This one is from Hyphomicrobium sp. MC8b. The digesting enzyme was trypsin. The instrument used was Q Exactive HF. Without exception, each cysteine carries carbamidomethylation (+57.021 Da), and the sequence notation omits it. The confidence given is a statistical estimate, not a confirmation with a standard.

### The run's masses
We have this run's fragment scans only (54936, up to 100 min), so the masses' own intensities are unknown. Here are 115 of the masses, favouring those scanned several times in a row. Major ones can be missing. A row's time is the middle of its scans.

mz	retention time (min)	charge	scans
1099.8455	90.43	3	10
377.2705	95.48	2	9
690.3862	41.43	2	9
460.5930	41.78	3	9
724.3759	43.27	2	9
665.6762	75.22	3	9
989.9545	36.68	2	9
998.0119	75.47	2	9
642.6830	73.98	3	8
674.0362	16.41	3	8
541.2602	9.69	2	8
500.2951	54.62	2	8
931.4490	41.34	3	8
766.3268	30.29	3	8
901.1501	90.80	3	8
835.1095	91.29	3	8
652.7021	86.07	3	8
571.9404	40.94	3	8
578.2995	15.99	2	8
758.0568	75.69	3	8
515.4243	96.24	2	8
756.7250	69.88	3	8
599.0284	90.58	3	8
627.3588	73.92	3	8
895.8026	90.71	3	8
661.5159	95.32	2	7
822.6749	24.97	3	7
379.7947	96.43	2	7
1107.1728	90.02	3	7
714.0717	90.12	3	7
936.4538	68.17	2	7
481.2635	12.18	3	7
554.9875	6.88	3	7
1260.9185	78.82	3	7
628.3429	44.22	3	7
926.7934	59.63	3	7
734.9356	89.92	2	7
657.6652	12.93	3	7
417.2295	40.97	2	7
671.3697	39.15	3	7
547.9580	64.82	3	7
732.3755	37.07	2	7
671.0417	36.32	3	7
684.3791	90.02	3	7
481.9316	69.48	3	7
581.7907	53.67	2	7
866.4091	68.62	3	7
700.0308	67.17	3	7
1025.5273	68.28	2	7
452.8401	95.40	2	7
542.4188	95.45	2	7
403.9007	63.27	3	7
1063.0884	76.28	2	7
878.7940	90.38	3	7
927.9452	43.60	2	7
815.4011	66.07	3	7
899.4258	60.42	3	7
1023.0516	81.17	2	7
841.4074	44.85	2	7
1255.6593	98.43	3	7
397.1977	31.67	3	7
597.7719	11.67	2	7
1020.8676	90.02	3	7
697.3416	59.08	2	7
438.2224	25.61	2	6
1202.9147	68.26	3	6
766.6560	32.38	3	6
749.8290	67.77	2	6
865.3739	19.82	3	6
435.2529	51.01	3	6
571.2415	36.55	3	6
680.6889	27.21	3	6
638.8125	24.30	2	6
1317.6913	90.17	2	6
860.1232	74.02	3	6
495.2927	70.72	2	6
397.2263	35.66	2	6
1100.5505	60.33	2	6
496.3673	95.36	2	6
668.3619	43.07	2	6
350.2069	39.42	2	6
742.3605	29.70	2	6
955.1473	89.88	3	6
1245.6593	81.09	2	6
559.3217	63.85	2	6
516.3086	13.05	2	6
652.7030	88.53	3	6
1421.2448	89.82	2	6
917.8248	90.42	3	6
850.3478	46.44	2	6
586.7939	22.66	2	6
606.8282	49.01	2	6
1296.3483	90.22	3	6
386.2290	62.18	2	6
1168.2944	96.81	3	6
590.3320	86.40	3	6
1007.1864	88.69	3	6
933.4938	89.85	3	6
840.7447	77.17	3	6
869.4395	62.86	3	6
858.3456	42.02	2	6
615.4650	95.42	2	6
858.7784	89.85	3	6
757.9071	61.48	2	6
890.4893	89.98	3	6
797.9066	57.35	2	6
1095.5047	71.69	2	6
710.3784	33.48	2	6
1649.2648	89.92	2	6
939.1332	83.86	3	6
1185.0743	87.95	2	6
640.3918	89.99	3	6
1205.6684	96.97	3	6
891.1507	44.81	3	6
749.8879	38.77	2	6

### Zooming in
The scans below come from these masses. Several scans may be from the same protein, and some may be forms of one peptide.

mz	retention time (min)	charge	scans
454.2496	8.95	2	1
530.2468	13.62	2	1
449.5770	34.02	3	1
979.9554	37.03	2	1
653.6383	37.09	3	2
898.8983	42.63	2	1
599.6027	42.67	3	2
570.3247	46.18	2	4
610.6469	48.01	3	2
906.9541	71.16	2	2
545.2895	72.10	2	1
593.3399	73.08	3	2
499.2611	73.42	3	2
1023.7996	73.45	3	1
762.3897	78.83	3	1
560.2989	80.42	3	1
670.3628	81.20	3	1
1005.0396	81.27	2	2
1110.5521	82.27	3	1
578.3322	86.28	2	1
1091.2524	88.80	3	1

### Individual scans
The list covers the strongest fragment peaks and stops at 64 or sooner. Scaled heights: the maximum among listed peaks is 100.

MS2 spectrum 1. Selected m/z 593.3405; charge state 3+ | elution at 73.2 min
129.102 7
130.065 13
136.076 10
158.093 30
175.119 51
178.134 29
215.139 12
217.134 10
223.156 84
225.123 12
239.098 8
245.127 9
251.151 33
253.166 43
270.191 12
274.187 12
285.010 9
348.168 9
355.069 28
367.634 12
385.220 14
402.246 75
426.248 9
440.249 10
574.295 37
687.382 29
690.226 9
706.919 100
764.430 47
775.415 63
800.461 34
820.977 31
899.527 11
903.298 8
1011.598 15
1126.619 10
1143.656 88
Leading candidate: HLDLRPFVLIGDQVR
Confidence: 99%
Close rivals: none
From: Uncharacterized conserved protein, circularly permuted ATPgrasp superfamily (SAMN04488557_3098, A0A1I7NRK5, Hyphomicrobium facile)
Explained peaks: 175.119 y1 | 274.187 y2 | 402.246 y3 | 574.295 y5 | 687.382 y6 | 800.461 y7 | 899.527 y8 | 1143.656 y10 | 706.919 y12(2+) | 764.430 y13(2+) | 820.977 y14(2+) | 251.151 b2 | 440.249 b7(2+) | 158.093 y1-NH3 | 385.220 y3-NH3 | 1126.619 y10-NH3 | 348.168 b3-H2O | 223.156 a2 | 217.134 int PF-CO | 245.127 int PF | 270.191 int LR

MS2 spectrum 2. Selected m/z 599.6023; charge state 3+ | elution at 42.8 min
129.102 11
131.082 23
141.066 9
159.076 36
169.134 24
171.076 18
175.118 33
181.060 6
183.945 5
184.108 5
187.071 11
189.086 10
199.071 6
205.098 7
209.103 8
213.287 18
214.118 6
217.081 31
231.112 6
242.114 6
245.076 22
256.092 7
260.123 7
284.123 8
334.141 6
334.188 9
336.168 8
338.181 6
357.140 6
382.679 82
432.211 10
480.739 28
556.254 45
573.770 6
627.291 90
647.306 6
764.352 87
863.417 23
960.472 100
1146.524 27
Leading candidate: TGTDEFGEPVHASMYR
Confidence: 99%
Close rivals: none
From: Trimethylamine monooxygenase (SAMN04488557_1893, A0A1I7NF14, Hyphomicrobium facile)
Explained peaks: 175.118 y1 | 338.181 y2 | 556.254 y4 | 627.291 y5 | 764.352 y6 | 382.679 y6(2+) | 863.417 y7 | 432.211 y7(2+) | 960.472 y8 | 480.739 y8(2+) | 1146.524 y10 | 573.770 y10(2+) | 647.306 y11(2+) | 159.076 b2 | 260.123 b3 | 141.066 b2-H2O | 242.114 b3-H2O | 357.140 b4-H2O | 131.082 a2 | 187.071 int GE | 189.086 int TD-CO | 199.071 int TD-H2O | 205.098 int FG | 209.103 int HA | 217.081 int TD | 245.076 int DE | 284.123 int GEP | 334.141 int EFG | 334.188 int PVH

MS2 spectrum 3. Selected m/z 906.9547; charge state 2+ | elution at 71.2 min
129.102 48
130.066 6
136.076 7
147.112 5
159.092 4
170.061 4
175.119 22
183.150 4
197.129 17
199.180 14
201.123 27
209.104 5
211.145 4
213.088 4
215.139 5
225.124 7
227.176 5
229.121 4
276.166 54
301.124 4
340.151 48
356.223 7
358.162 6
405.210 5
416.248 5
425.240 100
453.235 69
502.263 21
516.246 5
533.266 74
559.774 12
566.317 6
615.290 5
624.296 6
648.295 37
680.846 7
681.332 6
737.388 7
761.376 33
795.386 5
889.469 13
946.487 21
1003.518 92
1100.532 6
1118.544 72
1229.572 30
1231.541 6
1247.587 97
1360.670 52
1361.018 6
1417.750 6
Leading candidate: (pyro)-QIDIIEDGGKIDQETR
Confidence: 99%
Close rivals: none
From: Aspartyl/glutamyl-tRNA(Asn/Gln) amidotransferase subunit B (gatB, A0A1I7N123, Hyphomicrobium facile)
Explained peaks: 175.119 y1 | 276.166 y2 | 405.210 y3 | 533.266 y4 | 648.295 y5 | 761.376 y6 | 889.469 y7 | 946.487 y8 | 1003.518 y9 | 502.263 y9(2+) | 1118.544 y10 | 559.774 y10(2+) | 1247.587 y11 | 624.296 y11(2+) | 1360.670 y12 | 680.846 y12(2+) | 737.388 y13(2+) | 225.124 b2 | 340.151 b3 | 453.235 b4 | 566.317 b5 | 516.246 y4-NH3 | 1100.532 y10-H2O | 1229.572 y11-H2O | 615.290 y11-H2O(2+) | 197.129 a2 | 425.240 a4 | 199.180 int II-CO | 201.123 int ID-CO | 227.176 int II | 229.121 int ID | 358.162 int IED

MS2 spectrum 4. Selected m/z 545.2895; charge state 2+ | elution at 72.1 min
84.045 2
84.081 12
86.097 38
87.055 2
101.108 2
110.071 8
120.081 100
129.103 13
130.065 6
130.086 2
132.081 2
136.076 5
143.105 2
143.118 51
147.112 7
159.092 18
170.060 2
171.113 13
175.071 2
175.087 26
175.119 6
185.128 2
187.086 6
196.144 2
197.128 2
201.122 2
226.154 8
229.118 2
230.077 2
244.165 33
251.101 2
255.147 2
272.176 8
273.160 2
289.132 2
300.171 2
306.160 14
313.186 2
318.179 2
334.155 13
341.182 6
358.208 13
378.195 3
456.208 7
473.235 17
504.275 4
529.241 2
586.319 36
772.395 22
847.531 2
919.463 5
Leading candidate: GIFWIDNPK
Confidence: 65%
Close rivals: GIFWLDNPK, 35%
Mass alone cannot separate the I and L versions.
From: Trimethylamine monooxygenase (SAMN04488557_1893, A0A1I7NF14, Hyphomicrobium facile)
Explained peaks (top candidate): 147.112 y1 | 244.165 y2 | 358.208 y3 | 473.235 y4 | 586.319 y5 | 772.395 y6 | 919.463 y7 | 171.113 b2 | 318.179 b3 | 129.103 y1-H2O | 130.086 y1-NH3 | 226.154 y2-H2O | 341.182 y3-NH3 | 456.208 y4-NH3 | 300.171 b3-H2O | 143.118 a2 | 201.122 int ID-CO | 229.118 int ID | 230.077 int DN | 306.160 int FW-CO | 334.155 int FW | 529.241 int WIDN | 84.081 imm. K-NH3 | 86.097 imm. L/I | 87.055 imm. N | 101.108 imm. K | 120.081 imm. F | 159.092 imm. W

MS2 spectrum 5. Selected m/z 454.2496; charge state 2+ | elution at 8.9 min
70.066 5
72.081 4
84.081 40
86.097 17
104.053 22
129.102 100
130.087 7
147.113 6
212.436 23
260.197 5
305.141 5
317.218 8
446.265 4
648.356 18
Leading candidate: MKTTEGLK
Confidence: 99%
Close rivals: none
From: Uncharacterized conserved protein, circularly permuted ATPgrasp superfamily (SAMN04488557_3098, A0A1I7NRK5, Hyphomicrobium facile)
Explained peaks: 147.113 y1 | 260.197 y2 | 317.218 y3 | 446.265 y4 | 648.356 y6 | 129.102 y1-H2O | 130.087 y1-NH3 | 84.081 imm. K-NH3 | 86.097 imm. L/I | 104.053 imm. M

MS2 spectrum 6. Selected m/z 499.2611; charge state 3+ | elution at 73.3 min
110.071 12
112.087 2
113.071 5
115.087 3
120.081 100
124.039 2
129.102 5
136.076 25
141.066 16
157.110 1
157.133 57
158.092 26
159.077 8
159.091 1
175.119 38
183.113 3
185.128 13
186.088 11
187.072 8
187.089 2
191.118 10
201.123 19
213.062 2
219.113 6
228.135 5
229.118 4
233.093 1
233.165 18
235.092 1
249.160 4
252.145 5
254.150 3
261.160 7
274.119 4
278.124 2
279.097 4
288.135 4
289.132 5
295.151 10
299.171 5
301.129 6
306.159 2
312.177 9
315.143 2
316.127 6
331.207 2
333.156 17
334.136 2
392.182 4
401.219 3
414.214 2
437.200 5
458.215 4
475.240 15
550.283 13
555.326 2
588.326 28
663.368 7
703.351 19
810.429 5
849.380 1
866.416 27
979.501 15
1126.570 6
Leading candidate: ALNAFLYDIYHR
Confidence: 99%
Close rivals: none
From: Uncharacterized conserved protein, circularly permuted ATPgrasp superfamily (SAMN04488557_3098, A0A1I7NRK5, Hyphomicrobium facile)
Explained peaks: 175.119 y1 | 312.177 y2 | 475.240 y3 | 588.326 y4 | 703.351 y5 | 866.416 y6 | 979.501 y7 | 1126.570 y8 | 185.128 b2 | 299.171 b3 | 157.110 y1-H2O | 158.092 y1-NH3 | 295.151 y2-NH3 | 458.215 y3-NH3 | 157.133 a2 | 186.088 int NA | 191.118 int AF-CO | 201.123 int DI-CO | 219.113 int AF | 228.135 int LN | 229.118 int DI | 233.165 int FL-CO | 261.160 int FL | 279.097 int YD | 301.129 int YH | 333.156 int NAF | 392.182 int LYD | 414.214 int IYH | 110.071 imm. H | 112.087 imm. R-NH3 | 120.081 imm. F | 136.076 imm. Y | 187.089 int NA 13C

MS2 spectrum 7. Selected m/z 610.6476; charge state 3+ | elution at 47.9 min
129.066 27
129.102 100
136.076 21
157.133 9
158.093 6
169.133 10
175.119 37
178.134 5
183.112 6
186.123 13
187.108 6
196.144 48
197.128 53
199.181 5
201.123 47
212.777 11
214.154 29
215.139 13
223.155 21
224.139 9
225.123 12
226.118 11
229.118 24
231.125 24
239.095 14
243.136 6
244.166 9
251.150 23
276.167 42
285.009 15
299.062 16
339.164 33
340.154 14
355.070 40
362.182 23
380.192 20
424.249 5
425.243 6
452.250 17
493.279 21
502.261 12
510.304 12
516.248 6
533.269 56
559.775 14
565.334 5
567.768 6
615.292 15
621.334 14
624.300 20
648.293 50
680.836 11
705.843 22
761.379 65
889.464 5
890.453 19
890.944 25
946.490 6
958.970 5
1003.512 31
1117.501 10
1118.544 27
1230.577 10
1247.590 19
Relative to scan 3, the neutral mass is about 17.03 Da heavier. Recurring here: that scan's y8, y9, y9(2+), y10, y10(2+), y11, y11(2+) and y12(2+).
Leading candidate: QIDIIEDGGKIDQETR
Confidence: 99%
Close rivals: none
From: Aspartyl/glutamyl-tRNA(Asn/Gln) amidotransferase subunit B (gatB, A0A1I7N123, Hyphomicrobium facile)
Explained peaks: 175.119 y1 | 276.167 y2 | 533.269 y4 | 648.293 y5 | 761.379 y6 | 889.464 y7 | 946.490 y8 | 1003.512 y9 | 502.261 y9(2+) | 1118.544 y10 | 559.775 y10(2+) | 1247.590 y11 | 624.300 y11(2+) | 680.836 y12(2+) | 158.093 y1-NH3 | 516.248 y4-NH3 | 615.292 y11-H2O(2+) | 224.139 b2-H2O | 225.123 b2-NH3 | 339.164 b3-H2O | 340.154 b3-NH3 | 452.250 b4-H2O | 565.334 b5-H2O | 214.154 a2 | 186.123 int GK | 201.123 int ID-CO | 215.139 int IE-CO | 229.118 int ID | 243.136 int IE

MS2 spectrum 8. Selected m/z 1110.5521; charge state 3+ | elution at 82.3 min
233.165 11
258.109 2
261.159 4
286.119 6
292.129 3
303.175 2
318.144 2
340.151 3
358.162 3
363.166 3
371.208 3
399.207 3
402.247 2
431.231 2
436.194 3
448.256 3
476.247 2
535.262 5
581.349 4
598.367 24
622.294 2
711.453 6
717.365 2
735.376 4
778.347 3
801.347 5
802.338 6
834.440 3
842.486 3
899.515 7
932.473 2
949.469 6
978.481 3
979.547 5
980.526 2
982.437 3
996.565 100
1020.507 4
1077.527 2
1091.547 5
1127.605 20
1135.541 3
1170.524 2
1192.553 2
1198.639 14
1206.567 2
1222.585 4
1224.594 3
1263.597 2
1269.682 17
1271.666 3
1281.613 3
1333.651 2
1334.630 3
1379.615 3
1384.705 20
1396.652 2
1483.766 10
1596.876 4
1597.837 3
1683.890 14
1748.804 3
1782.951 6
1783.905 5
Leading candidate: LFSGSSTGFGAPPN(deam)SHVSLVDAAMPGMLPVINR as its M+2 isotope
Confidence: 70%
Close rivals: LFSGSSTGFGAPPNSHVSLVDAAMPGMLPVINR as its M+3 isotope, 15%
The extra dalton could be deamidation or an isotope peak.
From: Aspartyl/glutamyl-tRNA(Asn/Gln) amidotransferase subunit B (gatB, A0A1I7N123, Hyphomicrobium facile)
Explained peaks (top candidate): 402.247 y3 | 598.367 y5 | 711.453 y6 | 842.486 y7 | 899.515 y8 | 996.565 y9 | 1127.605 y10 | 1198.639 y11 | 1269.682 y12 | 1384.705 y13 | 1483.766 y14 | 1596.876 y15 | 1683.890 y16 | 1782.951 y17 | 261.159 b2 | 1206.567 b13 | 581.349 y5-NH3 | 979.547 y9-NH3 | 233.165 a2 | 258.109 int DAA | 286.119 int MPG | 292.129 int FSG | 363.166 int TGFG | 399.207 int PGML

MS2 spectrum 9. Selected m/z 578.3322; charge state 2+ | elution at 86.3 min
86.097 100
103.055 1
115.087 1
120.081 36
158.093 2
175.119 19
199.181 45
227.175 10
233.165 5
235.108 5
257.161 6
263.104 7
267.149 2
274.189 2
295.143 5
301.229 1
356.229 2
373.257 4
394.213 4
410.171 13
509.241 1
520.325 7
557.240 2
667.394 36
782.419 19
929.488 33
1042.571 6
Leading candidate: ILFDFFVVR
Confidence: 99%
Close rivals: none
From: Uncharacterized protein (SAMN04488557_2140, A0A1I7NGT5, Hyphomicrobium facile)
Explained peaks: 175.119 y1 | 274.189 y2 | 373.257 y3 | 520.325 y4 | 667.394 y5 | 782.419 y6 | 929.488 y7 | 1042.571 y8 | 227.175 b2 | 158.093 y1-NH3 | 257.161 y2-NH3 | 356.229 b3-H2O | 199.181 a2 | 235.108 int FD-CO | 263.104 int FD | 267.149 int FF-CO | 295.143 int FF | 394.213 int FFV | 410.171 int FDF | 509.241 int DFFV | 557.240 int FDFF | 86.097 imm. L/I | 120.081 imm. F

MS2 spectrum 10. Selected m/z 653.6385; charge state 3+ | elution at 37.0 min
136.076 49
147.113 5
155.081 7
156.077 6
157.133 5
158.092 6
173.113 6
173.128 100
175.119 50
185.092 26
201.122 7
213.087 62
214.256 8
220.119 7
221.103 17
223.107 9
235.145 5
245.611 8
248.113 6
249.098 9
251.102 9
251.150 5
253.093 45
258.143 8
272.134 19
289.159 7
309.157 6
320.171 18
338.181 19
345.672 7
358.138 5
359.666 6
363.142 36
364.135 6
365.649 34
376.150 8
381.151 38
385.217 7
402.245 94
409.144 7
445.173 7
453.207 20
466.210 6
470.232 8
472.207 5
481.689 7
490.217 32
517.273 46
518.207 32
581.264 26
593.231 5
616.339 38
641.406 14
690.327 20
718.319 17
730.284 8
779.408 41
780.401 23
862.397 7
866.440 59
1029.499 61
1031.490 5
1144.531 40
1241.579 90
Leading candidate: SLHDQHPDYSYVDLNR
Confidence: 99%
Close rivals: none
From: Aspartyl/glutamyl-tRNA(Asn/Gln) amidotransferase subunit B (gatB, A0A1I7N123, Hyphomicrobium facile)
Explained peaks: 175.119 y1 | 289.159 y2 | 402.245 y3 | 517.273 y4 | 616.339 y5 | 779.408 y6 | 866.440 y7 | 1029.499 y8 | 1144.531 y9 | 1241.579 y10 | 201.122 b2 | 338.181 b3 | 453.207 b4 | 581.264 b5 | 718.319 b6 | 359.666 b6(2+) | 158.092 y1-NH3 | 272.134 y2-NH3 | 385.217 y3-NH3 | 320.171 b3-H2O | 173.128 a2 | 690.327 a6 | 185.092 int PD-CO | 213.087 int PD | 223.107 int YS-CO | 251.102 int YS | 251.150 int LH | 253.093 int HD | 376.150 int PDY | 381.151 int HDQ | 518.207 int HDQH | 136.076 imm. Y

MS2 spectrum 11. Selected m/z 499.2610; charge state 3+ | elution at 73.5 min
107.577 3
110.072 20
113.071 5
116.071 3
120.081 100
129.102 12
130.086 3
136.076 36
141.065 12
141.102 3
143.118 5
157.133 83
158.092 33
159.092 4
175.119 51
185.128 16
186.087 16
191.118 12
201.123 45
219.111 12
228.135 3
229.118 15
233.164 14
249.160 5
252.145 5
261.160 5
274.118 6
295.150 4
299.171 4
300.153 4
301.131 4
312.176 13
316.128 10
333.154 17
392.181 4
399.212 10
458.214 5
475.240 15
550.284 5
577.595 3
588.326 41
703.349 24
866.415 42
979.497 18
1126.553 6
The same precursor as scan 6 and at about the same time. The peaks in common include that scan's b3, y1, y2, y3, y4, y5, y6 and y7.
Leading candidate: ALNAFLYDIYHR
Confidence: 99%
Close rivals: none
From: Uncharacterized conserved protein, circularly permuted ATPgrasp superfamily (SAMN04488557_3098, A0A1I7NRK5, Hyphomicrobium facile)
Explained peaks: 175.119 y1 | 312.176 y2 | 475.240 y3 | 588.326 y4 | 703.349 y5 | 866.415 y6 | 979.497 y7 | 185.128 b2 | 299.171 b3 | 158.092 y1-NH3 | 295.150 y2-NH3 | 458.214 y3-NH3 | 157.133 a2 | 186.087 int NA | 191.118 int AF-CO | 201.123 int DI-CO | 219.111 int AF | 228.135 int LN | 229.118 int DI | 233.164 int FL-CO | 261.160 int FL | 301.131 int YH | 333.154 int NAF | 392.181 int LYD | 110.072 imm. H | 120.081 imm. F | 136.076 imm. Y

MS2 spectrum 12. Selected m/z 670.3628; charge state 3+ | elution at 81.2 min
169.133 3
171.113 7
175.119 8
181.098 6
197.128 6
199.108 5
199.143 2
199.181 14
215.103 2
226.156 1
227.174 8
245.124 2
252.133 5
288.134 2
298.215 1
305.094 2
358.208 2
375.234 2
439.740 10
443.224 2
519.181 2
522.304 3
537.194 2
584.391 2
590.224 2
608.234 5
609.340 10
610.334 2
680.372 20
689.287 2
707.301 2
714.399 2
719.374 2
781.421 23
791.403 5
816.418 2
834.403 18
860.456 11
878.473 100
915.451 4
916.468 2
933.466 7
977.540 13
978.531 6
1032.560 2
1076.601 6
Leading candidate: no peptide assigned

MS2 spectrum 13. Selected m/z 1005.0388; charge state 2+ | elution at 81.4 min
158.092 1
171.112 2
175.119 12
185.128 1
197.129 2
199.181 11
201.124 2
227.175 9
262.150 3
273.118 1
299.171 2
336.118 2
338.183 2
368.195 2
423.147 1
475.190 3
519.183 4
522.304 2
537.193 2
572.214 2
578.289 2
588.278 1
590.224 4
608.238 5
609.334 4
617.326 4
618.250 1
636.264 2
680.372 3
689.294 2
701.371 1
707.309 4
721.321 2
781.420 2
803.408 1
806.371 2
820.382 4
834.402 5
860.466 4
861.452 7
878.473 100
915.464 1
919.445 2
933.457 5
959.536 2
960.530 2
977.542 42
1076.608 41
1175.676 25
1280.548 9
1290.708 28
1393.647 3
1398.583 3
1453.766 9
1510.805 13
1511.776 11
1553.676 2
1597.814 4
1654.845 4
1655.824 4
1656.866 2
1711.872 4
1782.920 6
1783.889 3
Leading candidate: no confident match

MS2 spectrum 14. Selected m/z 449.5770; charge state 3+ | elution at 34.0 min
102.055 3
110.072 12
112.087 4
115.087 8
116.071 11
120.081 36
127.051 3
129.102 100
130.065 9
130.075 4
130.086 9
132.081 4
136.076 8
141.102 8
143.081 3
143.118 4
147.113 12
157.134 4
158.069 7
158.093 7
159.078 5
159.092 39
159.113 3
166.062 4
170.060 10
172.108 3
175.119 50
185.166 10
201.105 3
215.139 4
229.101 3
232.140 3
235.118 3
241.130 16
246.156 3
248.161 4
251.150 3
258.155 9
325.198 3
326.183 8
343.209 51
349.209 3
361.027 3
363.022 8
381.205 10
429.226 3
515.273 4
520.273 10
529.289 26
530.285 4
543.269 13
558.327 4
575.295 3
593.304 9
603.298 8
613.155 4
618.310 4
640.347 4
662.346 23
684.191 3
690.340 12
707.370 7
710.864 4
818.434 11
Leading candidate: TRPMGFKWPAR
Confidence: 99%
Close rivals: none
From: Trimethylamine monooxygenase (SAMN04488557_1893, A0A1I7NF14, Hyphomicrobium facile)
Explained peaks: 175.119 y1 | 246.156 y2 | 343.209 y3 | 172.108 y3(2+) | 529.289 y4 | 258.155 b2 | 543.269 b5 | 690.340 b6 | 818.434 b7 | 158.093 y1-NH3 | 325.198 y3-H2O | 326.183 y3-NH3 | 241.130 b2-NH3 | 235.118 b4-NH3(2+) | 515.273 a5 | 662.346 a6 | 201.105 int PM-CO | 229.101 int PM | 112.087 imm. R-NH3 | 120.081 imm. F | 159.092 imm. W

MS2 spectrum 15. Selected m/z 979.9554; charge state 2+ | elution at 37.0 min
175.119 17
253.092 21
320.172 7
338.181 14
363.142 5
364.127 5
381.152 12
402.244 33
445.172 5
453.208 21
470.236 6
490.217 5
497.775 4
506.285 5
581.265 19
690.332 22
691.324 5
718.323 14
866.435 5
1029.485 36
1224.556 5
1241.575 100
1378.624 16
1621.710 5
The same neutral mass as scan 10, in a different charge state and at about the same time. The peaks in common include that scan's b3, b4, b5, b6, y1, y3, y7 and y10.
Leading candidate: SLHDQHPDYSYVDLNR
Confidence: 99%
Close rivals: none
From: Aspartyl/glutamyl-tRNA(Asn/Gln) amidotransferase subunit B (gatB, A0A1I7N123, Hyphomicrobium facile)
Explained peaks: 175.119 y1 | 402.244 y3 | 866.435 y7 | 1241.575 y10 | 1378.624 y11 | 1621.710 y13 | 338.181 b3 | 453.208 b4 | 581.265 b5 | 718.323 b6 | 1224.556 y10-NH3 | 320.172 b3-H2O | 690.332 a6 | 253.092 int HD | 381.152 int HDQ

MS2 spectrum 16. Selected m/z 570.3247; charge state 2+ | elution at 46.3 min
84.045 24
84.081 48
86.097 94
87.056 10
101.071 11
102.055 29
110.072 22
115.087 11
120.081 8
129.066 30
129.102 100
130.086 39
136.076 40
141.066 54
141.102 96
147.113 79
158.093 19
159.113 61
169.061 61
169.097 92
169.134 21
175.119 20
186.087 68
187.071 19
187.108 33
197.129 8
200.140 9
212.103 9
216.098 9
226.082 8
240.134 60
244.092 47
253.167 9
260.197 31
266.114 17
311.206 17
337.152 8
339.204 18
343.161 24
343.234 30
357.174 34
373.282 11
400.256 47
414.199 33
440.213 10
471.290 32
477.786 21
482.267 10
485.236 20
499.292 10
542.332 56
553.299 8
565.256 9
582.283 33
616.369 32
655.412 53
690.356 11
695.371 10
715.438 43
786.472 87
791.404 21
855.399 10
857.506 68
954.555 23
Leading candidate: ANPAAVNEILK
Confidence: 99%
Close rivals: none
From: a variant or close relative of Aspartyl/glutamyl-tRNA(Asn/Gln) amidotransferase subunit B (gatB, A0A1I7N123, Hyphomicrobium facile)
Explained peaks: 147.113 y1 | 260.197 y2 | 373.282 y3 | 616.369 y5 | 715.438 y6 | 786.472 y7 | 857.506 y8 | 954.555 y9 | 477.786 y9(2+) | 186.087 b2 | 129.102 y1-H2O | 130.086 y1-NH3 | 169.061 b2-NH3 | 266.114 b3-NH3 | 337.152 b4-NH3 | 158.093 a2 | 240.134 int PAA | 339.204 int PAAV | 343.161 int VNE | 357.174 int NEI | 414.199 int AVNE | 84.045 imm. E-H2O | 84.081 imm. K-NH3 | 86.097 imm. L/I | 87.056 imm. N | 102.055 imm. E

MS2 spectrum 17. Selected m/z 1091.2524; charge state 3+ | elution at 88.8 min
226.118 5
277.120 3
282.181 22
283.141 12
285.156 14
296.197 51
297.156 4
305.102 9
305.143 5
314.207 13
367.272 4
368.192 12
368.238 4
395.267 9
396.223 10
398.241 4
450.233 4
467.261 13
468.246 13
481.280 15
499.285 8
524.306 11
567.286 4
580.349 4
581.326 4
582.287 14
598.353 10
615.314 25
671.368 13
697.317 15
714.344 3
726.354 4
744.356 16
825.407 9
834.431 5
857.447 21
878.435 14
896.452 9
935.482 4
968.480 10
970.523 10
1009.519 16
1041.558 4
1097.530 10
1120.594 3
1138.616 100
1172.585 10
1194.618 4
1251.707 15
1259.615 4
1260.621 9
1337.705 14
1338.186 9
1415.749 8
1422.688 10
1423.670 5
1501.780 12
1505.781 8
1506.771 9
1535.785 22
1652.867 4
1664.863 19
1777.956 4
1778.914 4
Leading candidate: VTIVNAPGAGIADDKAIYSYIPAIIEFYTGK as its M+1 isotope
Confidence: 90%
Close rivals: none
From: Uncharacterized conserved protein, circularly permuted ATPgrasp superfamily (SAMN04488557_3098, A0A1I7NRK5, Hyphomicrobium facile)
Explained peaks: 468.246 y4 | 615.314 y5 | 744.356 y6 | 857.447 y7 | 970.523 y8 | 1041.558 y9 | 1138.616 y10 | 1251.707 y11 | 1501.780 y13 | 1664.863 y14 | 1777.956 y15 | 1535.785 y29(2+) | 314.207 b3 | 598.353 b6 | 450.233 y4-H2O | 726.354 y6-H2O | 1120.594 y10-H2O | 296.197 b3-H2O | 395.267 b4-H2O | 580.349 b6-H2O | 581.326 b6-NH3 | 226.118 int APG | 277.120 int EF | 282.181 int IPA | 283.141 int NAP | 285.156 int VNA | 297.156 int APGA | 396.223 int PGAGI | 398.241 int IVNA | 467.261 int PGAGIA | 524.306 int PAIIE

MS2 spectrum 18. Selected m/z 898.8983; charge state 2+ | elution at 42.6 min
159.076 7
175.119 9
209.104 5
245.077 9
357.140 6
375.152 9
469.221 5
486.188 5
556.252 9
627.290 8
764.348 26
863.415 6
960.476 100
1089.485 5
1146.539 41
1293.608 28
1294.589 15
Same neutral mass as scan 2, at another charge and at about the same time. Shared peaks include that scan's b2, y1, y4, y5, y6, y7, y8 and y10.
Leading candidate: TGTDEFGEPVHASMYR
Confidence: 99%
Close rivals: none
From: Trimethylamine monooxygenase (SAMN04488557_1893, A0A1I7NF14, Hyphomicrobium facile)
Explained peaks: 175.119 y1 | 469.221 y3 | 556.252 y4 | 627.290 y5 | 764.348 y6 | 863.415 y7 | 960.476 y8 | 1146.539 y10 | 1293.608 y11 | 159.076 b2 | 375.152 b4 | 357.140 b4-H2O | 486.188 b5-H2O | 209.104 int HA | 245.077 int DE

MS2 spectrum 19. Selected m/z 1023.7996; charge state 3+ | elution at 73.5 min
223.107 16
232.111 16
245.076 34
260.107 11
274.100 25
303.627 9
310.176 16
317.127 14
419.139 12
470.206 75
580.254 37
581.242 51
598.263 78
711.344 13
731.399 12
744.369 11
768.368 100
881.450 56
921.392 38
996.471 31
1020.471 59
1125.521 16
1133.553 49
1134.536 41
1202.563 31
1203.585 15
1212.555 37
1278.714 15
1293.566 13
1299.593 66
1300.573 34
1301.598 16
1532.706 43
Leading candidate: SADEFAGKN(deam)VLCVGASYSSEDIGIQCYK
Confidence: 90%
Close rivals: none
From: a variant or close relative of Trimethylamine monooxygenase (SAMN04488557_1893, A0A1I7NF14, Hyphomicrobium facile)
Explained peaks: 310.176 y2 | 470.206 y3 | 598.263 y4 | 711.344 y5 | 768.368 y6 | 881.450 y7 | 996.471 y8 | 1125.521 y9 | 1212.555 y10 | 1299.593 y11 | 274.100 b3 | 921.392 b9 | 1020.471 b10 | 1133.553 b11 | 1293.566 b12 | 1300.573 b25(2+) | 580.254 y4-H2O | 581.242 y4-NH3 | 232.111 int CV-CO | 245.076 int DE | 260.107 int CV | 317.127 int CVG | 419.139 int SSED

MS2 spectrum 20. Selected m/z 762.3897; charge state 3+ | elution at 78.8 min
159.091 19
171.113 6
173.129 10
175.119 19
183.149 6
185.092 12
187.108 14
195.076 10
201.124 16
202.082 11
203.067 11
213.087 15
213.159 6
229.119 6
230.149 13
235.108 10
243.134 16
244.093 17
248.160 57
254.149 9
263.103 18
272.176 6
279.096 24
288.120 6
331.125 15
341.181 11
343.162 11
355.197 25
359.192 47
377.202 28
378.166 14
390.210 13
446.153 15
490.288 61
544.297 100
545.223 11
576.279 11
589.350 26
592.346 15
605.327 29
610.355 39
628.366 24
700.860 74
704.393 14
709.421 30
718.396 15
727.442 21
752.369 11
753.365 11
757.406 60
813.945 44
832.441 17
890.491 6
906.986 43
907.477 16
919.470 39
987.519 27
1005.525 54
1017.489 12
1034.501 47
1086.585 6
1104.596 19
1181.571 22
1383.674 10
Leading candidate: ETGIKVVYDVFDSNEVLETK
Confidence: 99%
Close rivals: none
From: Putrescine-binding periplasmic protein (SAMN04488557_3933, A0A1I7NW60, Hyphomicrobium facile)
Explained peaks: 248.160 y2 | 377.202 y3 | 490.288 y4 | 589.350 y5 | 718.396 y6 | 832.441 y7 | 919.470 y8 | 1034.501 y9 | 1181.571 y10 | 288.120 b3 | 628.366 b6 | 727.442 b7 | 890.491 b8 | 1005.525 b9 | 1104.596 b10 | 230.149 y2-H2O | 359.192 y3-H2O | 213.087 b2-H2O | 610.355 b6-H2O | 709.421 b7-H2O | 987.519 b9-H2O | 1086.585 b10-H2O | 171.113 int GI | 201.124 int EV-CO | 202.082 int SN | 203.067 int DS | 213.159 int VL | 229.119 int EV | 235.108 int FD-CO | 243.134 int LE | 244.093 int NE | 263.103 int FD | 279.096 int YD | 331.125 int SNE | 343.162 int NEV | 378.166 int VYD | 446.153 int DSNE

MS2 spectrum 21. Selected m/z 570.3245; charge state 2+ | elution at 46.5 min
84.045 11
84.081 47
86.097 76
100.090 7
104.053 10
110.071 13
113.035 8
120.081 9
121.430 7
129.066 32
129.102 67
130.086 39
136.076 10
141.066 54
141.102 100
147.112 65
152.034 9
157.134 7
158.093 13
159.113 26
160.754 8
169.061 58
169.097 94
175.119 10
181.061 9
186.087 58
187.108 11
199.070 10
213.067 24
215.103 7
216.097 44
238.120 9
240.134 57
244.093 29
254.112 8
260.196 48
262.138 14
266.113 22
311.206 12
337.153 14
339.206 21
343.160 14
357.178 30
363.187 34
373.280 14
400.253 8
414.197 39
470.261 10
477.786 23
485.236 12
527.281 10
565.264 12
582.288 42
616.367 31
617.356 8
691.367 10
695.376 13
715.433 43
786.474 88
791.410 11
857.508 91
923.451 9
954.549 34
The same precursor as scan 16 and at about the same time. The peaks in common include scan 16's y1, y2, y3, y5, y6, y7, y8 and y9(2+).
Leading candidate: ANPAAVNEILK
Confidence: 99%
Close rivals: none
From: a variant or close relative of Aspartyl/glutamyl-tRNA(Asn/Gln) amidotransferase subunit B (gatB, A0A1I7N123, Hyphomicrobium facile)
Explained peaks: 147.112 y1 | 260.196 y2 | 373.280 y3 | 616.367 y5 | 715.433 y6 | 786.474 y7 | 857.508 y8 | 477.786 y9(2+) | 186.087 b2 | 129.102 y1-H2O | 130.086 y1-NH3 | 169.061 b2-NH3 | 266.113 b3-NH3 | 337.153 b4-NH3 | 158.093 a2 | 141.102 int PA-CO | 169.097 int PA | 216.097 int NE-CO | 240.134 int PAA | 244.093 int NE | 343.160 int VNE | 357.178 int NEI | 414.197 int AVNE | 470.261 int NEIL | 582.288 int PAAVNE | 84.045 imm. E-H2O | 84.081 imm. K-NH3 | 86.097 imm. L/I

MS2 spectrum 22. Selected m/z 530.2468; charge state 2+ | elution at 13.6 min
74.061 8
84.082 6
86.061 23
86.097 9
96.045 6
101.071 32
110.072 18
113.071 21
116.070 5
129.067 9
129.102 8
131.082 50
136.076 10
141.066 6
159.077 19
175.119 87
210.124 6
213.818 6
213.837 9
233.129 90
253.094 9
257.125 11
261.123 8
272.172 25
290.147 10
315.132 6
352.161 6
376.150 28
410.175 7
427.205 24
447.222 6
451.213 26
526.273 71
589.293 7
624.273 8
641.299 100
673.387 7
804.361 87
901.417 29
Leading candidate: no peptide assigned

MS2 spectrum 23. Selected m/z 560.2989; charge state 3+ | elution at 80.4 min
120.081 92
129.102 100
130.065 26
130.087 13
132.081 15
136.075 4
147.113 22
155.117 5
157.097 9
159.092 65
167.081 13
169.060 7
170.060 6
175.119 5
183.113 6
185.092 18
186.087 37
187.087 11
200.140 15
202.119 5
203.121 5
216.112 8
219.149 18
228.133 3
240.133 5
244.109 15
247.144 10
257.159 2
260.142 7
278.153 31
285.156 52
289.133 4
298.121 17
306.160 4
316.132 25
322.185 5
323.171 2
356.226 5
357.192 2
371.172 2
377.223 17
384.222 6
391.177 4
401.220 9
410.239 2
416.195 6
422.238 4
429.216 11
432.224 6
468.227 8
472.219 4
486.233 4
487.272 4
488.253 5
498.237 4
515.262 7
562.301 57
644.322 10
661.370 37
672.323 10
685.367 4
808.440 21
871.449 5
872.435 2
Leading candidate: AKPSMLGWFVGQVMK
Confidence: 99%
Close rivals: none
From: Aspartyl/glutamyl-tRNA(Asn/Gln) amidotransferase subunit B (gatB, A0A1I7N123, Hyphomicrobium facile)
Explained peaks: 147.113 y1 | 278.153 y2 | 377.223 y3 | 562.301 y5 | 661.370 y6 | 808.440 y7 | 200.140 b2 | 384.222 b4 | 515.262 b5 | 685.367 b7 | 871.449 b8 | 129.102 y1-H2O | 130.087 y1-NH3 | 260.142 y2-H2O | 487.272 y4-H2O | 488.253 y4-NH3 | 183.113 b2-NH3 | 498.237 b5-NH3 | 356.226 a4 | 157.097 int VG | 167.081 int PS-H2O | 185.092 int PS | 186.087 int GQ | 216.112 int GW-CO | 219.149 int FV-CO | 228.133 int QV | 244.109 int GW | 247.144 int FV | 285.156 int VGQ | 298.121 int PSM-H2O | 316.132 int PSM | 357.192 int LGW | 391.177 int GWF | 416.195 int GQVM | 429.216 int PSML | 432.224 int FVGQ | 120.081 imm. F | 159.092 imm. W

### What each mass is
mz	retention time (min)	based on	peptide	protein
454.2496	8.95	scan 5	MKTTEGLK	Uncharacterized conserved protein, circularly permuted ATPgrasp superfamily (A0A1I7NRK5)
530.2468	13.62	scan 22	no label	-
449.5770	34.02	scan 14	TRPMGFKWPAR	Trimethylamine monooxygenase (A0A1I7NF14)
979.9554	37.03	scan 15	SLHDQHPDYSYVDLNR	gatB
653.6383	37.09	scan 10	SLHDQHPDYSYVDLNR	gatB
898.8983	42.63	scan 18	TGTDEFGEPVHASMYR	Trimethylamine monooxygenase (A0A1I7NF14)
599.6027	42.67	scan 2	TGTDEFGEPVHASMYR	Trimethylamine monooxygenase (A0A1I7NF14)
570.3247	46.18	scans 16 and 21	ANPAAVNEILK	a variant or close relative of gatB
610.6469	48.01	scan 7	QIDIIEDGGKIDQETR	gatB
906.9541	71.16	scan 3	(pyro)-QIDIIEDGGKIDQETR	gatB
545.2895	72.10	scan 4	GIFWIDNPK (I or L uncertain)	Trimethylamine monooxygenase (A0A1I7NF14)
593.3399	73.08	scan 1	HLDLRPFVLIGDQVR	Uncharacterized conserved protein, circularly permuted ATPgrasp superfamily (A0A1I7NRK5)
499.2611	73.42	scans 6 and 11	ALNAFLYDIYHR	Uncharacterized conserved protein, circularly permuted ATPgrasp superfamily (A0A1I7NRK5)
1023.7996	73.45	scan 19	SADEFAGKN(deam)VLCVGASYSSEDIGIQCYK	a variant or close relative of Trimethylamine monooxygenase (A0A1I7NF14)
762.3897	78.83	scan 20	ETGIKVVYDVFDSNEVLETK	Putrescine-binding periplasmic protein (A0A1I7NW60)
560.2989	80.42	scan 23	AKPSMLGWFVGQVMK	gatB
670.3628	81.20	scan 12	no label	-
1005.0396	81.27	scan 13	no label	-
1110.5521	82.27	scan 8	LFSGSSTGFGAPPN(deam)SHVSLVDAAMPGMLPVINR as its M+2 isotope (uncertain)	gatB
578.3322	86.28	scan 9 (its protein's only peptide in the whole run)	ILFDFFVVR	Uncharacterized protein (A0A1I7NGT5) (rests on one peptide)
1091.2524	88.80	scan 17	VTIVNAPGAGIADDKAIYSYIPAIIEFYTGK as its M+1 isotope	Uncharacterized conserved protein, circularly permuted ATPgrasp superfamily (A0A1I7NRK5)

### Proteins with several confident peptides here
- Scans 1, 5, 6, 11 and 17: 4 peptides of Uncharacterized conserved protein, circularly permuted ATPgrasp superfamily (SAMN04488557_3098, A0A1I7NRK5, Hyphomicrobium facile). These scans cover residues 92-103, 258-265, 304-334 and 423-437 of its 471 residues.
- Scans 2, 4, 14, 18 and 19: 4 peptides of Trimethylamine monooxygenase (SAMN04488557_1893, A0A1I7NF14, Hyphomicrobium facile) or of its close relatives.
- Scans 3, 7, 8, 10, 15, 16, 21 and 23: 5 peptides of Aspartyl/glutamyl-tRNA(Asn/Gln) amidotransferase subunit B (gatB, A0A1I7N123, Hyphomicrobium facile) or of its close relatives.